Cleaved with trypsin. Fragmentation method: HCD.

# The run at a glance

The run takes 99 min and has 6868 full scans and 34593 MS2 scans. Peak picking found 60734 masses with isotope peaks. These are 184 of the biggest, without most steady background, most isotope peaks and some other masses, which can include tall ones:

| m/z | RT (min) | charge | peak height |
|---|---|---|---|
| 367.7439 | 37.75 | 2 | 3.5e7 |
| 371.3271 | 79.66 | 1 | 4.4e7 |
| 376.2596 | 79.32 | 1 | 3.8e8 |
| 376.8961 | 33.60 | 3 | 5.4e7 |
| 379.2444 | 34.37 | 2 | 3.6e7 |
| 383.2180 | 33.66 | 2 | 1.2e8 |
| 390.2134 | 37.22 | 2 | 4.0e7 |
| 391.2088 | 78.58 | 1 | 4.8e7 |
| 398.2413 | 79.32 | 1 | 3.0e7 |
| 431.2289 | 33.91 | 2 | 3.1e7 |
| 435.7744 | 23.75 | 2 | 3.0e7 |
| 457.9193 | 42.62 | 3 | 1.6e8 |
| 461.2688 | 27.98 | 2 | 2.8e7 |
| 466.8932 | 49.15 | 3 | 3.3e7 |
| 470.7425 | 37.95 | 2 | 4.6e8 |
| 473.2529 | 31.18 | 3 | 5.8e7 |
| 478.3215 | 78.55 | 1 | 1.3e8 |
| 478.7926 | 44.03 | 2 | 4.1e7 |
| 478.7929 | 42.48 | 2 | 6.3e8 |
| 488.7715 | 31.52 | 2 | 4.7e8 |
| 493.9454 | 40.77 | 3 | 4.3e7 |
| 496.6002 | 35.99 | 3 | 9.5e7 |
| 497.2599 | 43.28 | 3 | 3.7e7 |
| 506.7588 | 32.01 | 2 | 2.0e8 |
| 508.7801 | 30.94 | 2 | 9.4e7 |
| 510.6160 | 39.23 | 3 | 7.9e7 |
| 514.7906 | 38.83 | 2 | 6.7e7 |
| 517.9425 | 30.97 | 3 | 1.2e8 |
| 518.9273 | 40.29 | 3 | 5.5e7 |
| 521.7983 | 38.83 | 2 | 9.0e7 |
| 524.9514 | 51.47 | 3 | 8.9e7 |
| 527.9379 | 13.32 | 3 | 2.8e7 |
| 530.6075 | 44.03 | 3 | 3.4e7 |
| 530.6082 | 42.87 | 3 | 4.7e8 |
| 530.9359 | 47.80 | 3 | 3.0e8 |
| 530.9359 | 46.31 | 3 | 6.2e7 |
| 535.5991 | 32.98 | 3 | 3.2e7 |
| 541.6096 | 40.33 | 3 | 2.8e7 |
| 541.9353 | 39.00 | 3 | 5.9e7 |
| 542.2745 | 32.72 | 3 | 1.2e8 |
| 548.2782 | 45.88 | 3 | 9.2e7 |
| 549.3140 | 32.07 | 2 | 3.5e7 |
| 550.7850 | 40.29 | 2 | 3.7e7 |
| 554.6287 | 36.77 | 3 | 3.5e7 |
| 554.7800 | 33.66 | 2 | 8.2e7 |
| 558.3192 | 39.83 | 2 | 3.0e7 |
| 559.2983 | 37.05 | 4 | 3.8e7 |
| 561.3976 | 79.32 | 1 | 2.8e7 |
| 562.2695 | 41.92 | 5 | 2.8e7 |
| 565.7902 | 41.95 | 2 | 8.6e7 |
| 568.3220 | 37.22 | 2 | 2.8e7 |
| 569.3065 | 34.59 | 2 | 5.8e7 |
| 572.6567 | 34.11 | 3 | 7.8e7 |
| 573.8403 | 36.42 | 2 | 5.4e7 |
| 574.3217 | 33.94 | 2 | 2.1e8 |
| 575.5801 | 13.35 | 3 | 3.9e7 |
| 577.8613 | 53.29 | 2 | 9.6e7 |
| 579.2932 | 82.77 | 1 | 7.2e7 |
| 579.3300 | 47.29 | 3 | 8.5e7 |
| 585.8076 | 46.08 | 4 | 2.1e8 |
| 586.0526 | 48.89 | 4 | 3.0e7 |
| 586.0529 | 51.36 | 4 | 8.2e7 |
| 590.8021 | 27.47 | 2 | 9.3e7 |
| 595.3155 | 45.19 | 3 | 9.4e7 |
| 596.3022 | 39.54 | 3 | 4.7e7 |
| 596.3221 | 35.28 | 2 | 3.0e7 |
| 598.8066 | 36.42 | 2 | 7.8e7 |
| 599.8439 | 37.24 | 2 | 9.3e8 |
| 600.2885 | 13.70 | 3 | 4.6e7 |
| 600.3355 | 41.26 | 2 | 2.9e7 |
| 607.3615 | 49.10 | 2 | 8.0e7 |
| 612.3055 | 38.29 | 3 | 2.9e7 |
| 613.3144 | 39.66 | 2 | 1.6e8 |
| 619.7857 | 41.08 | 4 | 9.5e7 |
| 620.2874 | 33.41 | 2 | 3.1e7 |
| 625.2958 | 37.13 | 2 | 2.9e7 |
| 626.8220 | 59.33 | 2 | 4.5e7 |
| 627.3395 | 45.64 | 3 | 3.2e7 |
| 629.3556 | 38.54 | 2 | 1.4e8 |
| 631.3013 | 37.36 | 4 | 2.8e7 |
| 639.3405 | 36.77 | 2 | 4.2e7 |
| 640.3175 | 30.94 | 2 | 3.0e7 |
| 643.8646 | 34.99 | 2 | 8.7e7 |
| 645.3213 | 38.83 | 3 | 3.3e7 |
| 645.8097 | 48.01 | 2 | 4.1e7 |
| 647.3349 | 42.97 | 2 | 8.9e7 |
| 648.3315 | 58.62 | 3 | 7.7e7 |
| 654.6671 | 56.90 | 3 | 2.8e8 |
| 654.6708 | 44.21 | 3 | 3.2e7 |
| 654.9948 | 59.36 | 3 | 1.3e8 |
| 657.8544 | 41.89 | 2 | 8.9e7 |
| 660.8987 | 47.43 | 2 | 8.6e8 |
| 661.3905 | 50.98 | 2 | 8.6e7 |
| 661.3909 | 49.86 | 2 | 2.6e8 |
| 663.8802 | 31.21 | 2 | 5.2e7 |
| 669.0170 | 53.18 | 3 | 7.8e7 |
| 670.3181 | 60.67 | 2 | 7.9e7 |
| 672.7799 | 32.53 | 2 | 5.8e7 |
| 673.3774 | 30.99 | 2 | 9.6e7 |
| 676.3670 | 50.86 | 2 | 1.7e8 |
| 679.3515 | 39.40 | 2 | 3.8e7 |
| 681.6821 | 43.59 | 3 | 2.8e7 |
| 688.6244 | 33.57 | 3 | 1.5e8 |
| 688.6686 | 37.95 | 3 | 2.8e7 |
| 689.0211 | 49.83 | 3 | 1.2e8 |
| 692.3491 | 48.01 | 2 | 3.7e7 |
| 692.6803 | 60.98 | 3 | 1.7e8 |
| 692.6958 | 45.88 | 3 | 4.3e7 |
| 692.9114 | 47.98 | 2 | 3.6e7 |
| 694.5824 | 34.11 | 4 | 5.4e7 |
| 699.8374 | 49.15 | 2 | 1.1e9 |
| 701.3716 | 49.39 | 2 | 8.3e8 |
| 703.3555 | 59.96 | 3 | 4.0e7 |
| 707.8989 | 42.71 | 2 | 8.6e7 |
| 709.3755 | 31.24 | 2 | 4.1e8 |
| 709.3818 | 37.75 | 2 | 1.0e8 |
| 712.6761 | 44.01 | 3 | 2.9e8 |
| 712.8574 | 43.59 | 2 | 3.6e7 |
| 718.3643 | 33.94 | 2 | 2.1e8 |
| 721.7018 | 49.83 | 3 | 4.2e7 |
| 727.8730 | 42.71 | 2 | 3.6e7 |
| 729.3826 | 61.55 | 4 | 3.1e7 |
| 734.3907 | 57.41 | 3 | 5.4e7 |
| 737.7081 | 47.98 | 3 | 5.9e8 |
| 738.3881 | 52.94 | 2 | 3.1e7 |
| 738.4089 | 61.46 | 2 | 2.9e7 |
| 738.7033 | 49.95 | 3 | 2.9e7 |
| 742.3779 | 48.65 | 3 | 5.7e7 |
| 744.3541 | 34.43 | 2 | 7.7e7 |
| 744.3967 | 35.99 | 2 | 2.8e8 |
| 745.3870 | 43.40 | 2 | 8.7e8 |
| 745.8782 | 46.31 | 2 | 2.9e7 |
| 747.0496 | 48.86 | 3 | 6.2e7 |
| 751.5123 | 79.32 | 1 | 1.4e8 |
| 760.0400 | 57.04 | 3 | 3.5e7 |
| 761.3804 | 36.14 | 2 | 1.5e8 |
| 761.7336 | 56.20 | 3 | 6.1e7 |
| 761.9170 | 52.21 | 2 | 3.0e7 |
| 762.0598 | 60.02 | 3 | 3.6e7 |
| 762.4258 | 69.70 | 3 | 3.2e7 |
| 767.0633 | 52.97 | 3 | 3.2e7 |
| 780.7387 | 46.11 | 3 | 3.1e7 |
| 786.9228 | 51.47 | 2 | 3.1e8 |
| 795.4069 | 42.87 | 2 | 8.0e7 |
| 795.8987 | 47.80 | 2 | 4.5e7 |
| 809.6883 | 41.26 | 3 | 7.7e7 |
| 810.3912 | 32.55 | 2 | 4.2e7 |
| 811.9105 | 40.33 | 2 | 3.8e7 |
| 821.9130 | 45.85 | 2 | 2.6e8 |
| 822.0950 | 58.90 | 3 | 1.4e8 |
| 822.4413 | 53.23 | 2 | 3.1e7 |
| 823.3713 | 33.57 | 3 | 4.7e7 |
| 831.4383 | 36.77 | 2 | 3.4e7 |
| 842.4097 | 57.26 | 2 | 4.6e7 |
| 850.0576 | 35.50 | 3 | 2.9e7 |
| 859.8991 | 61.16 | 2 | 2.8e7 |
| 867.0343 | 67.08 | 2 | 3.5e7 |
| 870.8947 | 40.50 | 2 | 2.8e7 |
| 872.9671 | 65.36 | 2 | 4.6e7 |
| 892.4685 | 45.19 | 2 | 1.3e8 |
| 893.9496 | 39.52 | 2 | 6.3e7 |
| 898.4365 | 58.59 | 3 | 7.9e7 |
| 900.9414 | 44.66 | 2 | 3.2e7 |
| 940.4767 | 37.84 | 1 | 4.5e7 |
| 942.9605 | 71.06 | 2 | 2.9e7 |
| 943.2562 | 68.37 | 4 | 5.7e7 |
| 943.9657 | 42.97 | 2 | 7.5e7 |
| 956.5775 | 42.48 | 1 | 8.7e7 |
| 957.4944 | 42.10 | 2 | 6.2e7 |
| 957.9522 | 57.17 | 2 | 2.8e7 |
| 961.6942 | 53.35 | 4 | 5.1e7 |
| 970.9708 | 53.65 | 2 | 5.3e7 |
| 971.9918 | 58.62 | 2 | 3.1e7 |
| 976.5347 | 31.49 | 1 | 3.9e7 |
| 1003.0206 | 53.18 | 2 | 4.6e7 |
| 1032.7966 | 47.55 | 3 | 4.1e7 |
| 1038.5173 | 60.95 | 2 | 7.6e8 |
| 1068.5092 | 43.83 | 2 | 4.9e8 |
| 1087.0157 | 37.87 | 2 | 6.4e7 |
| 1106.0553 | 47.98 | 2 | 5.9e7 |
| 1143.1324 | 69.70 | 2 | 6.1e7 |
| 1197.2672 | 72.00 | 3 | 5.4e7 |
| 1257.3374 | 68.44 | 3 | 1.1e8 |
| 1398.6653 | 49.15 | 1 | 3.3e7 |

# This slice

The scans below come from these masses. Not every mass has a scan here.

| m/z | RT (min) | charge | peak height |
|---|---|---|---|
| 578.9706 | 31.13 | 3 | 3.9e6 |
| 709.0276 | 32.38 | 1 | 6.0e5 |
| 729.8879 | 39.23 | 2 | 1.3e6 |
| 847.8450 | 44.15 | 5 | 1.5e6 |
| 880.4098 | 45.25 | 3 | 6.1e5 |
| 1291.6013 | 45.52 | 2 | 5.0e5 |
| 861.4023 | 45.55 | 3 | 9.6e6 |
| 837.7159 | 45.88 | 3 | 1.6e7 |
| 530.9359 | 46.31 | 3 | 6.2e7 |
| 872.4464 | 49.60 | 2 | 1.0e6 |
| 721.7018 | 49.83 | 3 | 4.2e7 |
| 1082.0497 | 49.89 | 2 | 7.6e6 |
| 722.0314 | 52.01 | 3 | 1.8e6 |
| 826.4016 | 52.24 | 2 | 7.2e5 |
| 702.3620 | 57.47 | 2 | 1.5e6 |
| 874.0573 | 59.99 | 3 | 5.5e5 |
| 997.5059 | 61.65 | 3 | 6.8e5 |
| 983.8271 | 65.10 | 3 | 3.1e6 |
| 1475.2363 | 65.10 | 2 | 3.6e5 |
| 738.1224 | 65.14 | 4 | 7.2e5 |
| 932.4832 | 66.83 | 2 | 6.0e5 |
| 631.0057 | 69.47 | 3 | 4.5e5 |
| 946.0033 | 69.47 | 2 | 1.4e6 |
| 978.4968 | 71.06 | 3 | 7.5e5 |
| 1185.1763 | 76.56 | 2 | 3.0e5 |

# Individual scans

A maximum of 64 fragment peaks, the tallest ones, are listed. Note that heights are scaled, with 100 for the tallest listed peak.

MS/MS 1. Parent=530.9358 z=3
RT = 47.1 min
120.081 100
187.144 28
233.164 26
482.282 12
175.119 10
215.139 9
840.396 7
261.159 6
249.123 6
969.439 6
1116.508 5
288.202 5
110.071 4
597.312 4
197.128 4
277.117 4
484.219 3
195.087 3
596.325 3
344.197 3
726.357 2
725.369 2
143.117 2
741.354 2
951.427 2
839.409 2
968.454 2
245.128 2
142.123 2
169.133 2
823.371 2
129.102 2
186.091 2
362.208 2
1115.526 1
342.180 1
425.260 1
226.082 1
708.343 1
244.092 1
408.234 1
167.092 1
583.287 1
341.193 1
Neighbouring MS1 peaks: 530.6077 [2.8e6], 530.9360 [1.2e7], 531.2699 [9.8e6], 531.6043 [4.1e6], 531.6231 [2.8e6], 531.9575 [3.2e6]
Match: FKKAM[Oxidation]EDYHLHR
Confidence in the match: uncertain, 40%
Alternatives: nothing close
Fragment assignments: 110.071 -> imm. H, 120.081 -> imm. F, 175.119 -> y1, 408.234 -> y3-17, 425.260 -> y3, 823.371 -> y6-17, 840.396 -> y6, 951.427 -> y7-18, 969.439 -> y7, 1116.508 -> y8
Probable second peptide in the scan: FLTLFENENGHIR, 3+, precursor 530.61. Ions: 261.159 -> b2, 288.202 -> y2, 362.208 -> b3, 482.282 -> y4, 596.325 -> y5, 725.369 -> y6, 839.409 -> y7, 968.454 -> y8, 1115.526 -> y9

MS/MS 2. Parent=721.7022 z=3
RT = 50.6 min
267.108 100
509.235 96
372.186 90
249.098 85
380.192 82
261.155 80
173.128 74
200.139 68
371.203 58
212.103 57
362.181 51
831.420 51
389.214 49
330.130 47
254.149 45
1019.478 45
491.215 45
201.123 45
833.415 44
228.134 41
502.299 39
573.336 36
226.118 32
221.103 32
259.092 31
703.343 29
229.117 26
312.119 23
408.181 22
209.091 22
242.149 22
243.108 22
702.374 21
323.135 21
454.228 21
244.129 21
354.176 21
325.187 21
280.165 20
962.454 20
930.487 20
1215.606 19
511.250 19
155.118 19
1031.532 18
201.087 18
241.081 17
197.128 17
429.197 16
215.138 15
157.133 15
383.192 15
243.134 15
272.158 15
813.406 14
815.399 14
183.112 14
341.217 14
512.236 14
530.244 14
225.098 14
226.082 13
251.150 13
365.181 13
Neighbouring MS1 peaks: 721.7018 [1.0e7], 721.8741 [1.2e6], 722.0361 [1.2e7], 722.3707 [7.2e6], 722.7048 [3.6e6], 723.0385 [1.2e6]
Match: EHLEPNLEGLTVEEAIQNK
Confidence in the match: secure, 99%
Alternatives: nothing close
Fragment assignments: 173.128 -> internal TV-28, 183.112 -> internal TV-18, 197.128 -> internal LT-18, 200.139 -> internal NL-28, 201.087 -> internal EA, 201.123 -> internal TV, 212.103 -> internal PN, 215.138 -> internal LT, 228.134 -> internal NL, 229.117 -> internal VE, 241.081 -> internal EE-18, 242.149 -> internal IQ, 243.108 -> internal QN, 243.134 -> internal LE, 244.129 -> y2-17, 249.098 -> b2-18, 251.150 -> internal HL, 254.149 -> internal GLT-18, 259.092 -> internal EE, 261.155 -> y2, 267.108 -> b2, 272.158 -> internal GLT, 312.119 -> internal EEA-18, 325.187 -> internal PNL, 330.130 -> internal EEA, 362.181 -> b3-18, 371.203 -> y3-18, 372.186 -> y3-17, 380.192 -> b3, 389.214 -> y3, 429.197 -> internal VEEA, 454.228 -> internal LEPN, 502.299 -> y4, 509.235 -> b4, 511.250 -> internal PNLEG, 573.336 -> y5, 702.374 -> y6, 813.406 -> y7-18, 815.399 -> b7-18, 831.420 -> y7, 833.415 -> b7, 930.487 -> y8, 962.454 -> b8, 1019.478 -> b9, 1031.532 -> y9, 1215.606 -> b11-18

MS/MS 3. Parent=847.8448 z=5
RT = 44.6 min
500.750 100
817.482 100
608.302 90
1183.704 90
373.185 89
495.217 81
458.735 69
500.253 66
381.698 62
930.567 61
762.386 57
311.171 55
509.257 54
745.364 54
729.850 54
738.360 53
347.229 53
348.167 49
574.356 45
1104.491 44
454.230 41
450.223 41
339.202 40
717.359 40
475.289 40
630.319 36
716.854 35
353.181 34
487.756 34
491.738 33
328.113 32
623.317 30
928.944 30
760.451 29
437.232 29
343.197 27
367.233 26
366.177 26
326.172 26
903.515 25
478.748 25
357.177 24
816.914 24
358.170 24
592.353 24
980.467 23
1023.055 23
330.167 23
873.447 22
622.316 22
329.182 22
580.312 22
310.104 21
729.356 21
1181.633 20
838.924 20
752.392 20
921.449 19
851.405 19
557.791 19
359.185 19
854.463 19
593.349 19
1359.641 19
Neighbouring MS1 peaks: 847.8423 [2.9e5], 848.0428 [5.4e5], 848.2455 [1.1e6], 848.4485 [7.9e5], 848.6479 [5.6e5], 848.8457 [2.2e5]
Match: HVEEIHK[Carbamyl]TIETDLSPTATQQQHVEEKPGVIGSVVQTVK
Confidence in the match: outside chance, 15%
Alternatives: HVEEIHKTIETDLSPTATQQQHVEEK[Carbamyl]PGVIGSVVQTVK, outside chance, 10%
Fragment assignments, taking the likeliest candidate: 311.171 -> internal VQT-18, 329.182 -> internal VQT, 330.167 -> internal TDL, 343.197 -> internal GSVV, 347.229 -> y3, 348.167 -> b3-18, 357.177 -> internal SPTA, 358.170 -> internal TQQ, 366.177 -> b3, 367.233 -> internal PGVI, 373.185 -> b6(2+), 450.223 -> b7-17(2+), 454.230 -> b11(3+), 458.735 -> b7(2+), 475.289 -> y4, 495.217 -> b4, 500.253 -> b8-18(2+), 500.750 -> b8-17(2+), 509.257 -> b8(2+), 574.356 -> y5, 580.312 -> a5, 592.353 -> y12(2+), 608.302 -> b5, 630.319 -> b10(2+), 729.356 -> b12-18(2+), 729.850 -> b12-17(2+), 738.360 -> b12(2+), 745.364 -> b6, 760.451 -> y7, 817.482 -> y8, 903.515 -> y17(2+), 928.944 -> b16-17(2+), 930.567 -> y9, 1023.055 -> y19-17(2+), 1181.633 -> y22(2+), 1183.704 -> y12

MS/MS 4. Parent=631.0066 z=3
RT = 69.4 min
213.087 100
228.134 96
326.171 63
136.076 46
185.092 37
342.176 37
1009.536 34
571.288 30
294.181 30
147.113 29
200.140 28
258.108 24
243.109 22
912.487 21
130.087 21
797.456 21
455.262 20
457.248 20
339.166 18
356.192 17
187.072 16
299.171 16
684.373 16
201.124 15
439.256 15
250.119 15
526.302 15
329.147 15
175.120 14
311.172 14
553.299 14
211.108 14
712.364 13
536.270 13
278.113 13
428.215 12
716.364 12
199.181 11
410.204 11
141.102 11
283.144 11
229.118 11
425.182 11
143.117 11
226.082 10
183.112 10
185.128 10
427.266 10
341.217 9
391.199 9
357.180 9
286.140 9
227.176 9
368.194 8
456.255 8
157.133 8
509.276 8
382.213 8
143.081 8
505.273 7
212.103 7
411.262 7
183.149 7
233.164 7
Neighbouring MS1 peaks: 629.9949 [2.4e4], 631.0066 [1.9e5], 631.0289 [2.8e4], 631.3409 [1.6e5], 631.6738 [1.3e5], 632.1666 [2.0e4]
Match: VQNIAADAVPDLLNYFK
Confidence in the match: secure, 99%
Alternatives: nothing close
Fragment assignments: 130.087 -> y1-17, 136.076 -> imm. Y, 143.081 -> internal AA, 147.113 -> y1, 157.133 -> internal IA-28, 185.092 -> internal PD-28, 185.128 -> internal IA, 187.072 -> internal AD, 199.181 -> internal LL-28, 200.140 -> a2, 201.124 -> internal DL-28, 211.108 -> b2-17, 213.087 -> internal PD, 227.176 -> internal LL, 228.134 -> b2, 229.118 -> internal DL, 243.109 -> internal QN, 250.119 -> internal NY-28, 258.108 -> internal AAD, 278.113 -> internal NY, 286.140 -> internal DAV, 294.181 -> y2, 299.171 -> internal NIA, 326.171 -> internal PDL, 329.147 -> internal AADA, 341.217 -> internal LLN, 342.176 -> b3, 356.192 -> internal QNI, 357.180 -> internal ADAV, 391.199 -> internal LNY, 425.182 -> internal NYF, 427.266 -> a4, 439.256 -> internal PDLL, 455.262 -> b4, 457.248 -> y3, 505.273 -> y8(2+), 509.276 -> b5-17, 526.302 -> b5, 553.299 -> internal PDLLN, 571.288 -> y4, 684.373 -> y5, 712.364 -> b7, 716.364 -> internal PDLLNY, 797.456 -> y6, 912.487 -> y7, 1009.536 -> y8

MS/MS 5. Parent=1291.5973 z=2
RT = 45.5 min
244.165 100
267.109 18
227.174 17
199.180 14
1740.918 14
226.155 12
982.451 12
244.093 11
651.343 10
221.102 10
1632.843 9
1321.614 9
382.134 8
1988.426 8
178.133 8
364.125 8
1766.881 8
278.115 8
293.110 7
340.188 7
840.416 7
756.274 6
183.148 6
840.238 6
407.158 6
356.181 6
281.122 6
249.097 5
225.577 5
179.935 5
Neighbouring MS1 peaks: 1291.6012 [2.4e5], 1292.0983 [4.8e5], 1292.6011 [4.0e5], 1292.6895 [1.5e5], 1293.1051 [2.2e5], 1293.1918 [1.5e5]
Match: IIASEHEDSPLEYNEYAVYDPK
Confidence in the match: uncertain, 60%
Alternatives: nothing close
Fragment assignments: 199.180 -> a2, 226.155 -> y2-18, 227.174 -> b2, 244.093 -> internal NE, 244.165 -> y2, 249.097 -> internal EH-18, 267.109 -> internal EH, 278.115 -> internal YN, 293.110 -> internal EY, 364.125 -> internal HED-18, 382.134 -> internal HED, 651.343 -> b6, 982.451 -> b9, 1321.614 -> b12

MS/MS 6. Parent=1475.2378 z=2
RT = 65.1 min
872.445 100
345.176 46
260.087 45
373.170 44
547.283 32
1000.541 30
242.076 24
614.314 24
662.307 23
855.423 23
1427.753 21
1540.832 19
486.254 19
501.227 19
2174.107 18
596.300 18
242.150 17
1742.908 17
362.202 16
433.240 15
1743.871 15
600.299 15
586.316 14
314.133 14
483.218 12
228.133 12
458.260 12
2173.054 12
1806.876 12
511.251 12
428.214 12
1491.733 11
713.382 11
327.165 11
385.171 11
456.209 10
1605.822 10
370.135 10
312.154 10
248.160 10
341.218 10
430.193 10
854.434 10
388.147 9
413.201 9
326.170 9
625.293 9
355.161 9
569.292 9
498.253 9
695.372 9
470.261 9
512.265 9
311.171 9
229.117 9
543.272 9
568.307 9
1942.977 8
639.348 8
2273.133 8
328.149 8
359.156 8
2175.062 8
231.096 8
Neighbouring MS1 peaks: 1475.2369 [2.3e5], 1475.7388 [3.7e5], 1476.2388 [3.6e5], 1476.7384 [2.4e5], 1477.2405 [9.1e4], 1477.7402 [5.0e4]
Match: GSDILGAVTETVSDIGSSM[Oxidation]IKPIDNANTK
Confidence in the match: secure, 99%
Alternatives: nothing close
Fragment assignments: 228.133 -> internal GAV, 229.117 -> internal DI, 231.096 -> internal TE, 242.076 -> b3-18, 242.150 -> internal LGA, 248.160 -> y2, 260.087 -> b3, 326.170 -> internal PID, 341.218 -> internal LGAV, 345.176 -> y3-17, 355.161 -> b4-18, 362.202 -> y3, 373.170 -> b4, 433.240 -> y4, 458.260 -> a5, 486.254 -> b5, 511.251 -> internal PIDNA, 543.272 -> b6, 547.283 -> y5, 586.316 -> a7, 596.300 -> b7-18, 614.314 -> b7, 625.293 -> internal PIDNAN, 662.307 -> y6, 695.372 -> b8-18, 713.382 -> b8, 854.434 -> y8-18, 855.423 -> y8-17, 872.445 -> y8, 1000.541 -> y9, 1427.753 -> y14-64, 1491.733 -> y14, 1540.832 -> y15-64, 1806.876 -> y17, 2175.062 -> b22

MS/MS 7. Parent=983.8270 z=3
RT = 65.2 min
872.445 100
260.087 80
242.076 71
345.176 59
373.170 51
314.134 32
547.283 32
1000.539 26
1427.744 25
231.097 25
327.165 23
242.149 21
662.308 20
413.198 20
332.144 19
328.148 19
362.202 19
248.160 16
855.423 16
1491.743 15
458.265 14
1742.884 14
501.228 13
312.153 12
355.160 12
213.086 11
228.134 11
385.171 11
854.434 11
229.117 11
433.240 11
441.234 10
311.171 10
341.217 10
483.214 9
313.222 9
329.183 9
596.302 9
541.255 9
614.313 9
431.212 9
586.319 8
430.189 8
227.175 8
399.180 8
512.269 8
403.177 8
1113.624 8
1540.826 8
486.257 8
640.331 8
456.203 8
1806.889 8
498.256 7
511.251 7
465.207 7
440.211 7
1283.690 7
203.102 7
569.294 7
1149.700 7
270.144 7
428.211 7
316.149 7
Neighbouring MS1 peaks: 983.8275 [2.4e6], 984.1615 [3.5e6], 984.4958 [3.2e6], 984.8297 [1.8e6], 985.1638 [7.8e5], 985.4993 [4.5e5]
Same neutral mass as scan 6, at another charge and at about the same time. The peaks in common include scan 6's y3, y4, y5, y6, y8, y9, y14 and y17.
Match: GSDILGAVTETVSDIGSSM[Oxidation]IKPIDNANTK
Confidence in the match: secure, 99%
Alternatives: nothing close
Fragment assignments: 203.102 -> internal TE-28, 213.086 -> internal TE-18, 227.175 -> internal IL, 228.134 -> internal GAV, 229.117 -> internal DI, 231.097 -> internal TE, 242.076 -> b3-18, 242.149 -> internal LGA, 248.160 -> y2, 260.087 -> b3, 314.134 -> internal TET-18, 316.149 -> internal SDI, 329.183 -> internal GAVT, 332.144 -> internal TET, 341.217 -> internal LGAV, 345.176 -> y3-17, 355.160 -> b4-18, 362.202 -> y3, 373.170 -> b4, 428.211 -> y8-17(2+), 431.212 -> internal VTET, 433.240 -> y4, 440.211 -> internal PIDN, 486.257 -> b5, 511.251 -> internal PIDNA, 547.283 -> y5, 586.319 -> a7, 596.302 -> b7-18, 614.313 -> b7, 662.308 -> y6, 854.434 -> y8-18, 855.423 -> y8-17, 872.445 -> y8, 1000.539 -> y9, 1113.624 -> y10, 1283.690 -> y12-64, 1427.744 -> y14-64, 1491.743 -> y14, 1540.826 -> y15-64, 1742.884 -> y17-64, 1806.889 -> y17

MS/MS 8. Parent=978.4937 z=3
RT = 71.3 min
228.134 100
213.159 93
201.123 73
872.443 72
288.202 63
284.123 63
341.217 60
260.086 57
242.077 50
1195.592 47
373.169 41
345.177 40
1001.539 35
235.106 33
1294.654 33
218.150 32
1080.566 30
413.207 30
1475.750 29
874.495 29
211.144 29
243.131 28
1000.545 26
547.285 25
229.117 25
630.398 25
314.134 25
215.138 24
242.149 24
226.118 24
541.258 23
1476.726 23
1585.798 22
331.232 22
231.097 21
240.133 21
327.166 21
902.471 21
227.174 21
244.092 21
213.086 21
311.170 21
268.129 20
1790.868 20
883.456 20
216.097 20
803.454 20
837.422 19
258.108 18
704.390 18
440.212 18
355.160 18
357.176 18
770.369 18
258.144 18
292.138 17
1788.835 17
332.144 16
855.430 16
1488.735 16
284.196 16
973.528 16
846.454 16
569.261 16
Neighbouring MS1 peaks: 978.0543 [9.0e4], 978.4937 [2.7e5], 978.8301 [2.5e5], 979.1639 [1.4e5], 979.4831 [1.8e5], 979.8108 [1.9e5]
Relative to scan 7, this peptide measures about 16.00 Da lighter. The peaks in common include that scan's b3, b4, y5, y8 and y9. Shifted by that mass: scan 7's y14 to 1475.750, y17 to 1790.868.
Match: GSDILGAVTETVSDIGSSMIKPIDNANTK
Confidence in the match: probable, 90%
Alternatives: nothing close
Fragment assignments: 228.134 -> internal GAV, 240.133 -> internal IGS-18, 242.077 -> b3-18, 242.149 -> internal LGA, 258.144 -> internal IGS, 260.086 -> b3, 284.196 -> internal ILG, 314.134 -> internal TET-18, 332.144 -> internal TET, 341.217 -> internal LGAV, 345.177 -> y3-17, 355.160 -> b4-18, 373.169 -> b4, 440.212 -> internal PIDN, 547.285 -> y5, 855.430 -> y8-17, 872.443 -> y8, 1000.545 -> y9, 1475.750 -> y14, 1790.868 -> y17

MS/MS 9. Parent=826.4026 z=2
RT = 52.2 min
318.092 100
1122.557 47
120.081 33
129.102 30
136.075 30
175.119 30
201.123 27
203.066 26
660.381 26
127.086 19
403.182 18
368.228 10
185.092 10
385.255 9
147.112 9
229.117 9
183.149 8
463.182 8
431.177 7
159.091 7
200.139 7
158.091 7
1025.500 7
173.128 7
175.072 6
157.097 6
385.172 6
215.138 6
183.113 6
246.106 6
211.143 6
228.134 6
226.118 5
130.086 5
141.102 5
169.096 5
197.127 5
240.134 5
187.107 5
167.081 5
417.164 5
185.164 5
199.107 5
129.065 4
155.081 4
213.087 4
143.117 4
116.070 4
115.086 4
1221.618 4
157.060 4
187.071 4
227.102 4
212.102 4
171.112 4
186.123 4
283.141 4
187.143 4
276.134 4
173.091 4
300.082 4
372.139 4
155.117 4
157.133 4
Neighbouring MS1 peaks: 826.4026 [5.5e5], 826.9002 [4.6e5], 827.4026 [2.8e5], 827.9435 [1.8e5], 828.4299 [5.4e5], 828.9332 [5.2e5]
Match: SDDIVPSYDFQPIR
Confidence in the match: secure, 99%
Alternatives: nothing close
Fragment assignments: 120.081 -> imm. F, 136.075 -> imm. Y, 157.097 -> internal PS-28, 158.091 -> y1-17, 167.081 -> internal PS-18, 175.072 -> a2, 175.119 -> y1, 183.149 -> internal PI-28, 185.092 -> internal PS, 197.127 -> internal VP, 201.123 -> internal DI-28, 203.066 -> b2, 211.143 -> internal PI, 226.118 -> internal QP, 229.117 -> internal DI, 276.134 -> internal FQ, 300.082 -> b3-18, 318.092 -> b3, 368.228 -> y3-17, 385.255 -> y3, 403.182 -> a4, 431.177 -> b4, 463.182 -> internal PSYD, 660.381 -> y5, 1025.500 -> y8, 1122.557 -> y9, 1221.618 -> y10

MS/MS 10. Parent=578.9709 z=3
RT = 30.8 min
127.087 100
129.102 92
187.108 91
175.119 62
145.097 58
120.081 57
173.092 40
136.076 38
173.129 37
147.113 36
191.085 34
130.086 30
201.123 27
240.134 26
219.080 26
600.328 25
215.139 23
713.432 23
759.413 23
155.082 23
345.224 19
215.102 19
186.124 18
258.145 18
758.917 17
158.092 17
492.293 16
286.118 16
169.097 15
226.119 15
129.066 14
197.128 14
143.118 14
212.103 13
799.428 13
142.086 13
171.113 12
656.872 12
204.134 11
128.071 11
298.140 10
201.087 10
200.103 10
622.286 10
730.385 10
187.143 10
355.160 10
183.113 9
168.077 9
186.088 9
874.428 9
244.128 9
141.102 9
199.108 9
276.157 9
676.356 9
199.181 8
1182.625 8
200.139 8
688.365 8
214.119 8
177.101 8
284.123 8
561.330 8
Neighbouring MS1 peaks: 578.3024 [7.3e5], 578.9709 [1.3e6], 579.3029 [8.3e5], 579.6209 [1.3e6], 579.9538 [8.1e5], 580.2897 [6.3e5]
Match: M[Oxidation]AGFLSENRPVQTLR
Confidence in the match: probable, 85%
Alternatives: nothing close
Fragment assignments: 120.081 -> imm. F, 155.082 -> b2-64, 158.092 -> y1-17, 175.119 -> y1, 186.124 -> y3-18(2+), 191.085 -> a2, 212.103 -> b3-64, 219.080 -> b2, 492.293 -> y8(2+), 600.328 -> y10(2+), 656.872 -> y11(2+), 713.432 -> y6, 758.917 -> y13(2+), 759.413 -> y13(2+)+i, 1182.625 -> y10-17

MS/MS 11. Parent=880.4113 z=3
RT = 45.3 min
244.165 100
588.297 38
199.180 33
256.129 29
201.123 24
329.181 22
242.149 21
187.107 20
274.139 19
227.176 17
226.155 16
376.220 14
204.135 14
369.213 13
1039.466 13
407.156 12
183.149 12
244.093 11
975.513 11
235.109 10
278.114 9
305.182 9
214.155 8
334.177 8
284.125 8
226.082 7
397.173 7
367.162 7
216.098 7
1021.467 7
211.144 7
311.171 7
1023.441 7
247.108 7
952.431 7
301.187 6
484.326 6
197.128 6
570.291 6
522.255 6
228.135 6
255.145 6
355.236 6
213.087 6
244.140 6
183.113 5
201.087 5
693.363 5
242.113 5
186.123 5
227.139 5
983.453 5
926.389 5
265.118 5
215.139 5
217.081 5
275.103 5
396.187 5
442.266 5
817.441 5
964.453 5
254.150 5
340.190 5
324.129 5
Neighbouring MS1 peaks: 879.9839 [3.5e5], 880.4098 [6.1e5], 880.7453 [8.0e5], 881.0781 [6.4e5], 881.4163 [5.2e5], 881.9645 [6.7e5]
Match: IIASEH[Carbamidomethyl]EDSPLEYNEYAVYDPK
Confidence in the match: outside chance, 10%
Alternatives: [Carbamidomethyl]-IIASEHEDSPLEYNEYAVYDPK, outside chance, 5%; IIASEHED[Carbamidomethyl]SPLEYNEYAVYDPK, outside chance, 5%
Fragment assignments, taking the likeliest candidate: 199.180 -> a2, 226.155 -> y2-18, 227.139 -> y2-17, 227.176 -> b2, 244.165 -> y2, 311.171 -> y5(2+), 334.177 -> internal YAV, 407.156 -> internal EYN, 522.255 -> y4, 952.431 -> b8, 1021.467 -> b9-18, 1039.466 -> b9

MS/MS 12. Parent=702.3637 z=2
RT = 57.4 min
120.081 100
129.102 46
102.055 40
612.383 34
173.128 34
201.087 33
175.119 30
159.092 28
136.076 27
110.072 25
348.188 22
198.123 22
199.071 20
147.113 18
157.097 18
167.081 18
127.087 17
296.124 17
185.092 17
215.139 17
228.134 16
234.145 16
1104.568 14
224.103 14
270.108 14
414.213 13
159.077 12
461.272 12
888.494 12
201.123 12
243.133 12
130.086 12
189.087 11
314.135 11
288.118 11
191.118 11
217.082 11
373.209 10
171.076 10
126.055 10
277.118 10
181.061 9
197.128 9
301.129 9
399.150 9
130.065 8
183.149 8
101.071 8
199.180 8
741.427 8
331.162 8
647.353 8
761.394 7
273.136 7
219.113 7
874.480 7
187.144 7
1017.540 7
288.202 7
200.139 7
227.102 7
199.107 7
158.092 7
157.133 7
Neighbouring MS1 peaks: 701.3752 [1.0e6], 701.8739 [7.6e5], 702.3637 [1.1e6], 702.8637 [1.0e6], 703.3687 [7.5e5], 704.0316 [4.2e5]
Match: ESAELLNWLNSK
Confidence in the match: secure, 99%
Alternatives: nothing close
Fragment assignments: 102.055 -> a1, 129.102 -> y1-18, 130.086 -> y1-17, 147.113 -> y1, 159.092 -> imm. W, 189.087 -> a2, 199.071 -> b2-18, 217.082 -> b2, 234.145 -> y2, 270.108 -> b3-18, 288.118 -> b3, 331.162 -> y3-17, 348.188 -> y3, 399.150 -> b4-18, 414.213 -> internal LNW, 461.272 -> y4, 647.353 -> y5, 761.394 -> y6, 874.480 -> y7
Probable second peptide in the scan: SLPSEFEPINLR, 2+, precursor 701.37. Ions: 175.119 -> y1, 201.123 -> b2, 288.202 -> y2, 612.383 -> y5, 741.427 -> y6, 888.494 -> y7, 1017.540 -> y8, 1104.568 -> y9

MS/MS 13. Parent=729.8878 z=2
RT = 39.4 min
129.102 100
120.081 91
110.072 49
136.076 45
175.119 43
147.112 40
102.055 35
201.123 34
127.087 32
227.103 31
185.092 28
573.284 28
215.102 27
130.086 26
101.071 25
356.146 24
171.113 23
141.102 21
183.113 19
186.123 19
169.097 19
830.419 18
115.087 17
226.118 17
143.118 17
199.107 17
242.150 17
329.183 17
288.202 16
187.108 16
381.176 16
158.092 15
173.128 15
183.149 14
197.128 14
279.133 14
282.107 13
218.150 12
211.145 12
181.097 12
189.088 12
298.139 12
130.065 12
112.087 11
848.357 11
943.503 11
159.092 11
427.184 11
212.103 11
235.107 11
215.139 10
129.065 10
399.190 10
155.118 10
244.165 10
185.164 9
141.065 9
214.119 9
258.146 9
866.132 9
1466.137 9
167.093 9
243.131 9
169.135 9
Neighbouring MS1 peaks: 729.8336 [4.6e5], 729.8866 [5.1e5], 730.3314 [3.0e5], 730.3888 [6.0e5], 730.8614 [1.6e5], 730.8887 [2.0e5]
Match: VDTTVLGLSPEEAK
Confidence in the match: probable, 90%
Alternatives: nothing close
Fragment assignments: 102.055 -> imm. E, 129.102 -> y1-18, 130.086 -> y1-17, 147.112 -> y1, 187.108 -> a2, 201.123 -> y2-17, 215.102 -> b2, 218.150 -> y2, 298.139 -> b3-18, 329.183 -> y3-18, 399.190 -> b4-18, 573.284 -> y5, 830.419 -> y8, 943.503 -> y9

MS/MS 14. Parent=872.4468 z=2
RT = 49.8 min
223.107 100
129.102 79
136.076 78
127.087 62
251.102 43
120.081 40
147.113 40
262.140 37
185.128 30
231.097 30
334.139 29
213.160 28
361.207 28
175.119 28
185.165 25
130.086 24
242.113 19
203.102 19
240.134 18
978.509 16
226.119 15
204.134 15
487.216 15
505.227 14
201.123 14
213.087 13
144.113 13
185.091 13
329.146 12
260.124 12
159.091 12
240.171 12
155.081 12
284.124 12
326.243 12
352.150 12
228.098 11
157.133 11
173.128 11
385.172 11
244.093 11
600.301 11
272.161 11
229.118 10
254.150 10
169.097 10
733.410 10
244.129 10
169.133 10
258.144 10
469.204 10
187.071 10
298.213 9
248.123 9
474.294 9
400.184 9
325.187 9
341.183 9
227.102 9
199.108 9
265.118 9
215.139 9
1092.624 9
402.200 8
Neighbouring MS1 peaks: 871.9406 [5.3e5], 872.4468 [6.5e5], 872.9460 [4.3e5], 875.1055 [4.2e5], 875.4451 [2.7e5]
Match: none found

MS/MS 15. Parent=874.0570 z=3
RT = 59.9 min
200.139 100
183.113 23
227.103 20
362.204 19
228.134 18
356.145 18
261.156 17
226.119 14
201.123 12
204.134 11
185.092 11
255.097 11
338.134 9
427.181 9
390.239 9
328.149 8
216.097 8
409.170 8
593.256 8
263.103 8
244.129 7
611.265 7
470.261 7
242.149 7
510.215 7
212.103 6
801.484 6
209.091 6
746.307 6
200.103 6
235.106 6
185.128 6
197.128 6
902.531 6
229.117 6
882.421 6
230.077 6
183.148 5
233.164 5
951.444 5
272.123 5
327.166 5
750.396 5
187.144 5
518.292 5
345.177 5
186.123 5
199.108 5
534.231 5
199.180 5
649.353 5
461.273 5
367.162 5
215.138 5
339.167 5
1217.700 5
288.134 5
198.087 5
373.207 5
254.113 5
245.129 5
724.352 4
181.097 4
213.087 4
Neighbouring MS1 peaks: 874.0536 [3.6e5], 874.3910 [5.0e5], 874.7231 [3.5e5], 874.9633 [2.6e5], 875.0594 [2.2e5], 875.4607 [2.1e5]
Match: NIFDNDPDFRDDYGWTSTVTNK
Confidence in the match: probable, 90%
Alternatives: nothing close
Fragment assignments: 200.139 -> a2, 228.134 -> b2, 244.129 -> y2-17, 261.156 -> y2, 345.177 -> y3-17, 362.204 -> y3, 461.273 -> y4, 534.231 -> internal DFRD, 649.353 -> y6, 746.307 -> internal PDFRDD, 750.396 -> y7, 951.444 -> y16(2+)

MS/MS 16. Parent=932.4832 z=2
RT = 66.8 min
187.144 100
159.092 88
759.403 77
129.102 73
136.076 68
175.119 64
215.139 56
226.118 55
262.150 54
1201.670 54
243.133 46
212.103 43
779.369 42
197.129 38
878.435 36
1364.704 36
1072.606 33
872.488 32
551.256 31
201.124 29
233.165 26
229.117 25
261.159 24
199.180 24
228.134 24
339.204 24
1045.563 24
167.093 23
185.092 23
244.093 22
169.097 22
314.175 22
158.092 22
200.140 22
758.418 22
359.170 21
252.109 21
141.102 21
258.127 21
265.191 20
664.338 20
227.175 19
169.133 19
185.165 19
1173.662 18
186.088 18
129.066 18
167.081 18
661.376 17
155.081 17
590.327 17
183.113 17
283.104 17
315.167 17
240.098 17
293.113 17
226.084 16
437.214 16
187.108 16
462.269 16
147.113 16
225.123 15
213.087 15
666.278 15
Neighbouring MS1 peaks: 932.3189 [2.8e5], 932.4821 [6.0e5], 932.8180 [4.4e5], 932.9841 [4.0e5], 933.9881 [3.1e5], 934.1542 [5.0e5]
Match: ELAWYESILPAESSLR
Confidence in the match: probable, 90%
Alternatives: nothing close
Fragment assignments: 136.076 -> imm. Y, 158.092 -> y1-17, 159.092 -> imm. W, 175.119 -> y1, 215.139 -> a2, 225.123 -> b2-18, 243.133 -> b2, 314.175 -> b3, 462.269 -> y4, 759.403 -> y7, 872.488 -> y8, 1072.606 -> y10, 1364.704 -> y12

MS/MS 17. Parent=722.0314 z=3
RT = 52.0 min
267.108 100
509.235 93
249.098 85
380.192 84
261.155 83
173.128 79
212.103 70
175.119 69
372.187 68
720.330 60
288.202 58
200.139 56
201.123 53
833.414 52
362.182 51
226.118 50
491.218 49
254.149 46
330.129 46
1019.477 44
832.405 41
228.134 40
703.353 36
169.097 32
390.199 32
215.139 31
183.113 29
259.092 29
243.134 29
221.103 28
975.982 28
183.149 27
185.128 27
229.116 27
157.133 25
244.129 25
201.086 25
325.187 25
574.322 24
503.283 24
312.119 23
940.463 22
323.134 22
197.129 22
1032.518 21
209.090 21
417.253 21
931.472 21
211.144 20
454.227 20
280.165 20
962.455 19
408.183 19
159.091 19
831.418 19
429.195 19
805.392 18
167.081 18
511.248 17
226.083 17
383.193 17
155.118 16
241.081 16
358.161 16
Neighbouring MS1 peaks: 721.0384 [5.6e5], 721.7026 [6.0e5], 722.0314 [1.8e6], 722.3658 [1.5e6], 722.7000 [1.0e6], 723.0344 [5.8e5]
Against scan 2, the neutral mass is about 0.99 Da heavier. Recurring here: scan 2's b2, b3, b4, b7, b8, b9 and y2. Moved by the same mass: that scan's y3 to 390.199, y4 to 503.283, y5 to 574.322, y7 to 832.405, y8 to 931.472.
Match: EHLEPNLEGLTVEEAIQ[Deamidated]NK
Confidence in the match: probable, 95%
Alternatives: nothing close
Fragment assignments: 157.133 -> internal AI-28, 173.128 -> internal TV-28, 183.113 -> internal TV-18, 185.128 -> internal AI, 197.129 -> internal LT-18, 200.139 -> internal NL-28, 201.086 -> internal EA, 201.123 -> internal TV, 212.103 -> internal PN, 215.139 -> internal LT, 228.134 -> internal NL, 229.116 -> internal VE, 241.081 -> internal EE-18, 243.134 -> internal LE, 244.129 -> y2-17, 249.098 -> b2-18, 259.092 -> internal EE, 261.155 -> y2, 267.108 -> b2, 312.119 -> internal EEA-18, 325.187 -> internal PNL, 330.129 -> internal EEA, 358.161 -> internal VEE, 362.182 -> b3-18, 372.187 -> y3-18, 380.192 -> b3, 390.199 -> y3, 429.195 -> internal VEEA, 454.227 -> internal LEPN, 503.283 -> y4, 509.235 -> b4, 511.248 -> internal PNLEG, 574.322 -> y5, 720.330 -> b6, 832.405 -> y7, 833.414 -> b7, 931.472 -> y8, 962.455 -> b8, 1019.477 -> b9, 1032.518 -> y9

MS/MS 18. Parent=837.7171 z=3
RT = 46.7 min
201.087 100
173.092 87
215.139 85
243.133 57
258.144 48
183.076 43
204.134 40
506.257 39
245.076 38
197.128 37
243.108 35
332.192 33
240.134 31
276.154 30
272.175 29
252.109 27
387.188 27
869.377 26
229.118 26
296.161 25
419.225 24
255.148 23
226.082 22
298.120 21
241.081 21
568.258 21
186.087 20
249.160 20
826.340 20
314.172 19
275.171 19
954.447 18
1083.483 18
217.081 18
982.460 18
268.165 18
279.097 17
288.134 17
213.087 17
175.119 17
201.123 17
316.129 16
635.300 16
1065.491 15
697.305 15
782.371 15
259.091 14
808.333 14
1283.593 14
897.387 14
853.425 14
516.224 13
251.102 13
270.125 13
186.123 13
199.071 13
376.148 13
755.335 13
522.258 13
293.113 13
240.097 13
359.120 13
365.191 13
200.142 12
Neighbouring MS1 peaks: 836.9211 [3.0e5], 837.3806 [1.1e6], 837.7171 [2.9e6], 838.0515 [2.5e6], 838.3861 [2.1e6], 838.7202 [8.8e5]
Match: EALEWLDENQTVEKEEYEEK
Confidence in the match: probable, 90%
Alternatives: nothing close
Fragment assignments: 173.092 -> a2, 183.076 -> b2-18, 201.087 -> b2, 258.144 -> y2-18, 276.154 -> y2, 296.161 -> b3-18, 314.172 -> b3, 359.120 -> internal DEN, 387.188 -> y3-18, 568.258 -> y4, 697.305 -> y5, 808.333 -> y6-18, 826.340 -> y6, 954.447 -> y7, 1065.491 -> y8-18, 1083.483 -> y8, 1283.593 -> y10

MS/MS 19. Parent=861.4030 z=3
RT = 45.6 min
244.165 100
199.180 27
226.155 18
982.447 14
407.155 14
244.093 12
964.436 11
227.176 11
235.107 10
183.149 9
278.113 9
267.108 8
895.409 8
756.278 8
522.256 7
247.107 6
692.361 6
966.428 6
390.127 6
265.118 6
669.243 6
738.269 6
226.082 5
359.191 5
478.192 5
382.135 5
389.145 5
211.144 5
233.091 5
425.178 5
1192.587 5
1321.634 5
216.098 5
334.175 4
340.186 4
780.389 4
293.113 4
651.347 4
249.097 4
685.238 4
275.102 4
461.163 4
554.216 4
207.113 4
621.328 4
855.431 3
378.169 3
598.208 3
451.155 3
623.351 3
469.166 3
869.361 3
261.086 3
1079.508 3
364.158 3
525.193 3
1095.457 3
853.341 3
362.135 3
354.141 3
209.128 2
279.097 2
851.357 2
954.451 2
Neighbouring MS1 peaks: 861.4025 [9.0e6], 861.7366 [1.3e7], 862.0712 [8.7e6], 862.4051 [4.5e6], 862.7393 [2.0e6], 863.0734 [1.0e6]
Match: IIASEHEDSPLEYNEYAVYDPK
Confidence in the match: secure, 99%
Alternatives: nothing close
Fragment assignments: 183.149 -> internal PL-28, 199.180 -> a2, 207.113 -> internal YA-28, 211.144 -> internal PL, 216.098 -> internal NE-28, 226.082 -> internal NE-18, 226.155 -> y2-18, 227.176 -> b2, 235.107 -> internal YA, 244.093 -> internal NE, 244.165 -> y2, 249.097 -> internal EH-18, 265.118 -> internal EY-28, 267.108 -> internal EH, 275.102 -> internal EY-18, 278.113 -> internal YN, 279.097 -> internal YD, 293.113 -> internal EY, 334.175 -> internal YAV, 340.186 -> internal PLE, 354.141 -> internal SEH, 359.191 -> y3, 378.169 -> internal VYD, 382.135 -> internal HED, 389.145 -> internal EYN-18, 407.155 -> internal EYN, 425.178 -> internal ASEH, 469.166 -> internal HEDS, 478.192 -> internal NEYA, 522.256 -> y4, 621.328 -> y5, 623.351 -> a6, 651.347 -> b6, 692.361 -> y6, 780.389 -> b7, 855.431 -> y7, 895.409 -> b8, 954.451 -> a9, 964.436 -> b9-18, 966.428 -> y16(2+), 982.447 -> b9, 1079.508 -> b10, 1192.587 -> b11, 1321.634 -> b12

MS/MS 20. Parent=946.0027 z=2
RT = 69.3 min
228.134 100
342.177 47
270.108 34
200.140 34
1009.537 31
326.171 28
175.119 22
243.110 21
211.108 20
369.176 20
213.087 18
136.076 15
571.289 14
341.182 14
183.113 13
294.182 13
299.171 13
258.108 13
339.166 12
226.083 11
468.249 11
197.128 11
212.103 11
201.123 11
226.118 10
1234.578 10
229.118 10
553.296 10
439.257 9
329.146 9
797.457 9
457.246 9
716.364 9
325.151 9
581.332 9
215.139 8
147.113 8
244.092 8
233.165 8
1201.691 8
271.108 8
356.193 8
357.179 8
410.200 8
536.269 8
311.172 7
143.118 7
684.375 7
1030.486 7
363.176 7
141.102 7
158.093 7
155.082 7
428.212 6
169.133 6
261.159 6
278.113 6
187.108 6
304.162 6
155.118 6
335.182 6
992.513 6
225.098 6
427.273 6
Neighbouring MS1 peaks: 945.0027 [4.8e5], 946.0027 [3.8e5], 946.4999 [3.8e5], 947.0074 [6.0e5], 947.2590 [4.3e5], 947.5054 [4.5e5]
The same neutral mass as scan 4, in a different charge state and at about the same time. The peaks in common include that scan's b3, y1, y2, y3, y4, y5, y6 and y8.
Match: VQNIAADAVPDLLNYFK
Confidence in the match: secure, 99%
Alternatives: nothing close
Fragment assignments: 136.076 -> imm. Y, 147.113 -> y1, 200.140 -> a2, 211.108 -> b2-17, 228.134 -> b2, 258.108 -> internal AAD, 294.182 -> y2, 299.171 -> internal NIA, 325.151 -> b3-17, 326.171 -> internal PDL, 329.146 -> internal AADA, 342.177 -> b3, 356.193 -> internal QNI, 357.179 -> internal ADAV, 439.257 -> internal PDLL, 457.246 -> y3, 553.296 -> internal PDLLN, 571.289 -> y4, 684.375 -> y5, 716.364 -> internal PDLLNY, 797.457 -> y6, 992.513 -> y8-17, 1009.537 -> y8

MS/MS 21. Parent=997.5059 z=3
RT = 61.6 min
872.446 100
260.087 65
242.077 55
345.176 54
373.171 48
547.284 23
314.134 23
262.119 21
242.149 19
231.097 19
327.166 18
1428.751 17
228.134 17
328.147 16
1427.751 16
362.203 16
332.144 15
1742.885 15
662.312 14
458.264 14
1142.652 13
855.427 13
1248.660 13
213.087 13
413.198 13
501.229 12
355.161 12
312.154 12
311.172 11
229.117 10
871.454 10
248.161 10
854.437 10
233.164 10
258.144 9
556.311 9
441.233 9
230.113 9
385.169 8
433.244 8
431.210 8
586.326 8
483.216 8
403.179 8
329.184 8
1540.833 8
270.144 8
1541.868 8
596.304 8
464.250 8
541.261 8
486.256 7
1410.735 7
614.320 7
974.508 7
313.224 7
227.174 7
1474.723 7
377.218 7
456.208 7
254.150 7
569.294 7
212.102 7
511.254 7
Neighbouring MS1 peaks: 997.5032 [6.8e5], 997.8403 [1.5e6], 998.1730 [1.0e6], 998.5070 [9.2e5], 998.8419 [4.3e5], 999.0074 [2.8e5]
Match: not identified

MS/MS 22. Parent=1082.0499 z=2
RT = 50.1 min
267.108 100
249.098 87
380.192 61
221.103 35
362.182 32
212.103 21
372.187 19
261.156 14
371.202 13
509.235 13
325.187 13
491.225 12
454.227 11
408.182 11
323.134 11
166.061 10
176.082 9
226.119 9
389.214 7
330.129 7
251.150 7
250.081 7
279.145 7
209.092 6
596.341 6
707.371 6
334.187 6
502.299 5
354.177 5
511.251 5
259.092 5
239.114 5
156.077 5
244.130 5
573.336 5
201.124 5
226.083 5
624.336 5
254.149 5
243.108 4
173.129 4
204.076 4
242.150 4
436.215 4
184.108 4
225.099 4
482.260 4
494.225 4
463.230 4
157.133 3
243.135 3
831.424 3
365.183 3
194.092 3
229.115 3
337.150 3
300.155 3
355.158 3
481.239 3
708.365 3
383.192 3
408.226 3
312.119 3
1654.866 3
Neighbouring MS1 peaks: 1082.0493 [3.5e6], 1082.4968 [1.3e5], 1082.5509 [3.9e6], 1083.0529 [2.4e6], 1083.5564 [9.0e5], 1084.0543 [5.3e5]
The same neutral mass as scan 2, in a different charge state. Shared peaks include scan 2's b2, b3, b4, y2, y3, y4, y5 and y7.
Match: EHLEPNLEGLTVEEAIQNK
Confidence in the match: probable, 90%
Alternatives: nothing close
Fragment assignments: 173.129 -> internal TV-28, 184.108 -> internal PN-28, 201.124 -> internal TV, 212.103 -> internal PN, 239.114 -> a2, 242.150 -> internal IQ, 243.108 -> internal QN, 243.135 -> internal LE, 244.130 -> y2-17, 249.098 -> b2-18, 251.150 -> internal HL, 259.092 -> internal EE, 261.156 -> y2, 267.108 -> b2, 300.155 -> internal LEG, 312.119 -> internal EEA-18, 325.187 -> internal PNL, 330.129 -> internal EEA, 362.182 -> b3-18, 371.202 -> y3-18, 372.187 -> y3-17, 380.192 -> b3, 389.214 -> y3, 454.227 -> internal LEPN, 481.239 -> a4, 491.225 -> b4-18, 502.299 -> y4, 509.235 -> b4, 511.251 -> internal PNLEG, 573.336 -> y5, 624.336 -> internal PNLEGL, 831.424 -> y7, 1654.866 -> y15

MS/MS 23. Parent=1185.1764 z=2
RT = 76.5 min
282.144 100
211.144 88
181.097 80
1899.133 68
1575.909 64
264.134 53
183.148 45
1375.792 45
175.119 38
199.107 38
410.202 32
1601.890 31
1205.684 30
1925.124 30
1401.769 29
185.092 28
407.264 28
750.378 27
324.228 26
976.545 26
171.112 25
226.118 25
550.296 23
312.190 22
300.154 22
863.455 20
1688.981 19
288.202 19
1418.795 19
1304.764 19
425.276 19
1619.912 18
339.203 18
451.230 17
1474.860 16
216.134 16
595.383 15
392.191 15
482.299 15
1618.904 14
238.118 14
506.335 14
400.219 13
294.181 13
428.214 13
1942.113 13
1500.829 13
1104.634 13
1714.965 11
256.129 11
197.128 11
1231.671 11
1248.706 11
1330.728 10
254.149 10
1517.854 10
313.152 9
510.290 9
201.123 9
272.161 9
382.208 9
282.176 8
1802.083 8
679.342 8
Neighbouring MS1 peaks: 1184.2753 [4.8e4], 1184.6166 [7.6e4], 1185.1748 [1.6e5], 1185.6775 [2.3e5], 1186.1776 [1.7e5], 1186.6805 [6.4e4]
Match: no peptide assigned

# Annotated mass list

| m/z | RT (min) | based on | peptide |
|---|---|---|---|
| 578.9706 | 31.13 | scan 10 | M[Oxidation]AGFLSENRPVQTLR |
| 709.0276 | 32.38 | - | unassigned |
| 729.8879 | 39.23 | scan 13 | VDTTVLGLSPEEAK |
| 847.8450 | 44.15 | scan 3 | HVEEIHK[Carbamyl]TIETDLSPTATQQQHVEEKPGVIGSVVQTVK (only a guess) |
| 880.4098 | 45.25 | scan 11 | IIASEH[Carbamidomethyl]EDSPLEYNEYAVYDPK (only a guess) |
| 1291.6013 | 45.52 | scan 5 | IIASEHEDSPLEYNEYAVYDPK (uncertain) |
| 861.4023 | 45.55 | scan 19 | IIASEHEDSPLEYNEYAVYDPK |
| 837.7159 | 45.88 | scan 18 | EALEWLDENQTVEKEEYEEK |
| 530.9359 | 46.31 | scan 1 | FKKAM[Oxidation]EDYHLHR (only a guess) |
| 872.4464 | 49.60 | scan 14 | unassigned |
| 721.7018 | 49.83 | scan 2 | EHLEPNLEGLTVEEAIQNK |
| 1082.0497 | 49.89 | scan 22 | EHLEPNLEGLTVEEAIQNK |
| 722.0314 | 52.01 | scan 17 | EHLEPNLEGLTVEEAIQ[Deamidated]NK |
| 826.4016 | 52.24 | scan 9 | SDDIVPSYDFQPIR |
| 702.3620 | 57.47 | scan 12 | ESAELLNWLNSK |
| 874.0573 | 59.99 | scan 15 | NIFDNDPDFRDDYGWTSTVTNK |
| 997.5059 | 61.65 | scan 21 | unassigned |
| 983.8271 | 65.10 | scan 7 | GSDILGAVTETVSDIGSSM[Oxidation]IKPIDNANTK |
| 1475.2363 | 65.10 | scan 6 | GSDILGAVTETVSDIGSSM[Oxidation]IKPIDNANTK |
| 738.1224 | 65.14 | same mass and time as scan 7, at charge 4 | GSDILGAVTETVSDIGSSM[Oxidation]IKPIDNANTK |
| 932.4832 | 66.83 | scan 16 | ELAWYESILPAESSLR |
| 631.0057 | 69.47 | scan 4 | VQNIAADAVPDLLNYFK |
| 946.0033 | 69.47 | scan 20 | VQNIAADAVPDLLNYFK |
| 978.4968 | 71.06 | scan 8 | GSDILGAVTETVSDIGSSMIKPIDNANTK |
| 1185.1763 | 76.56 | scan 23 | unassigned |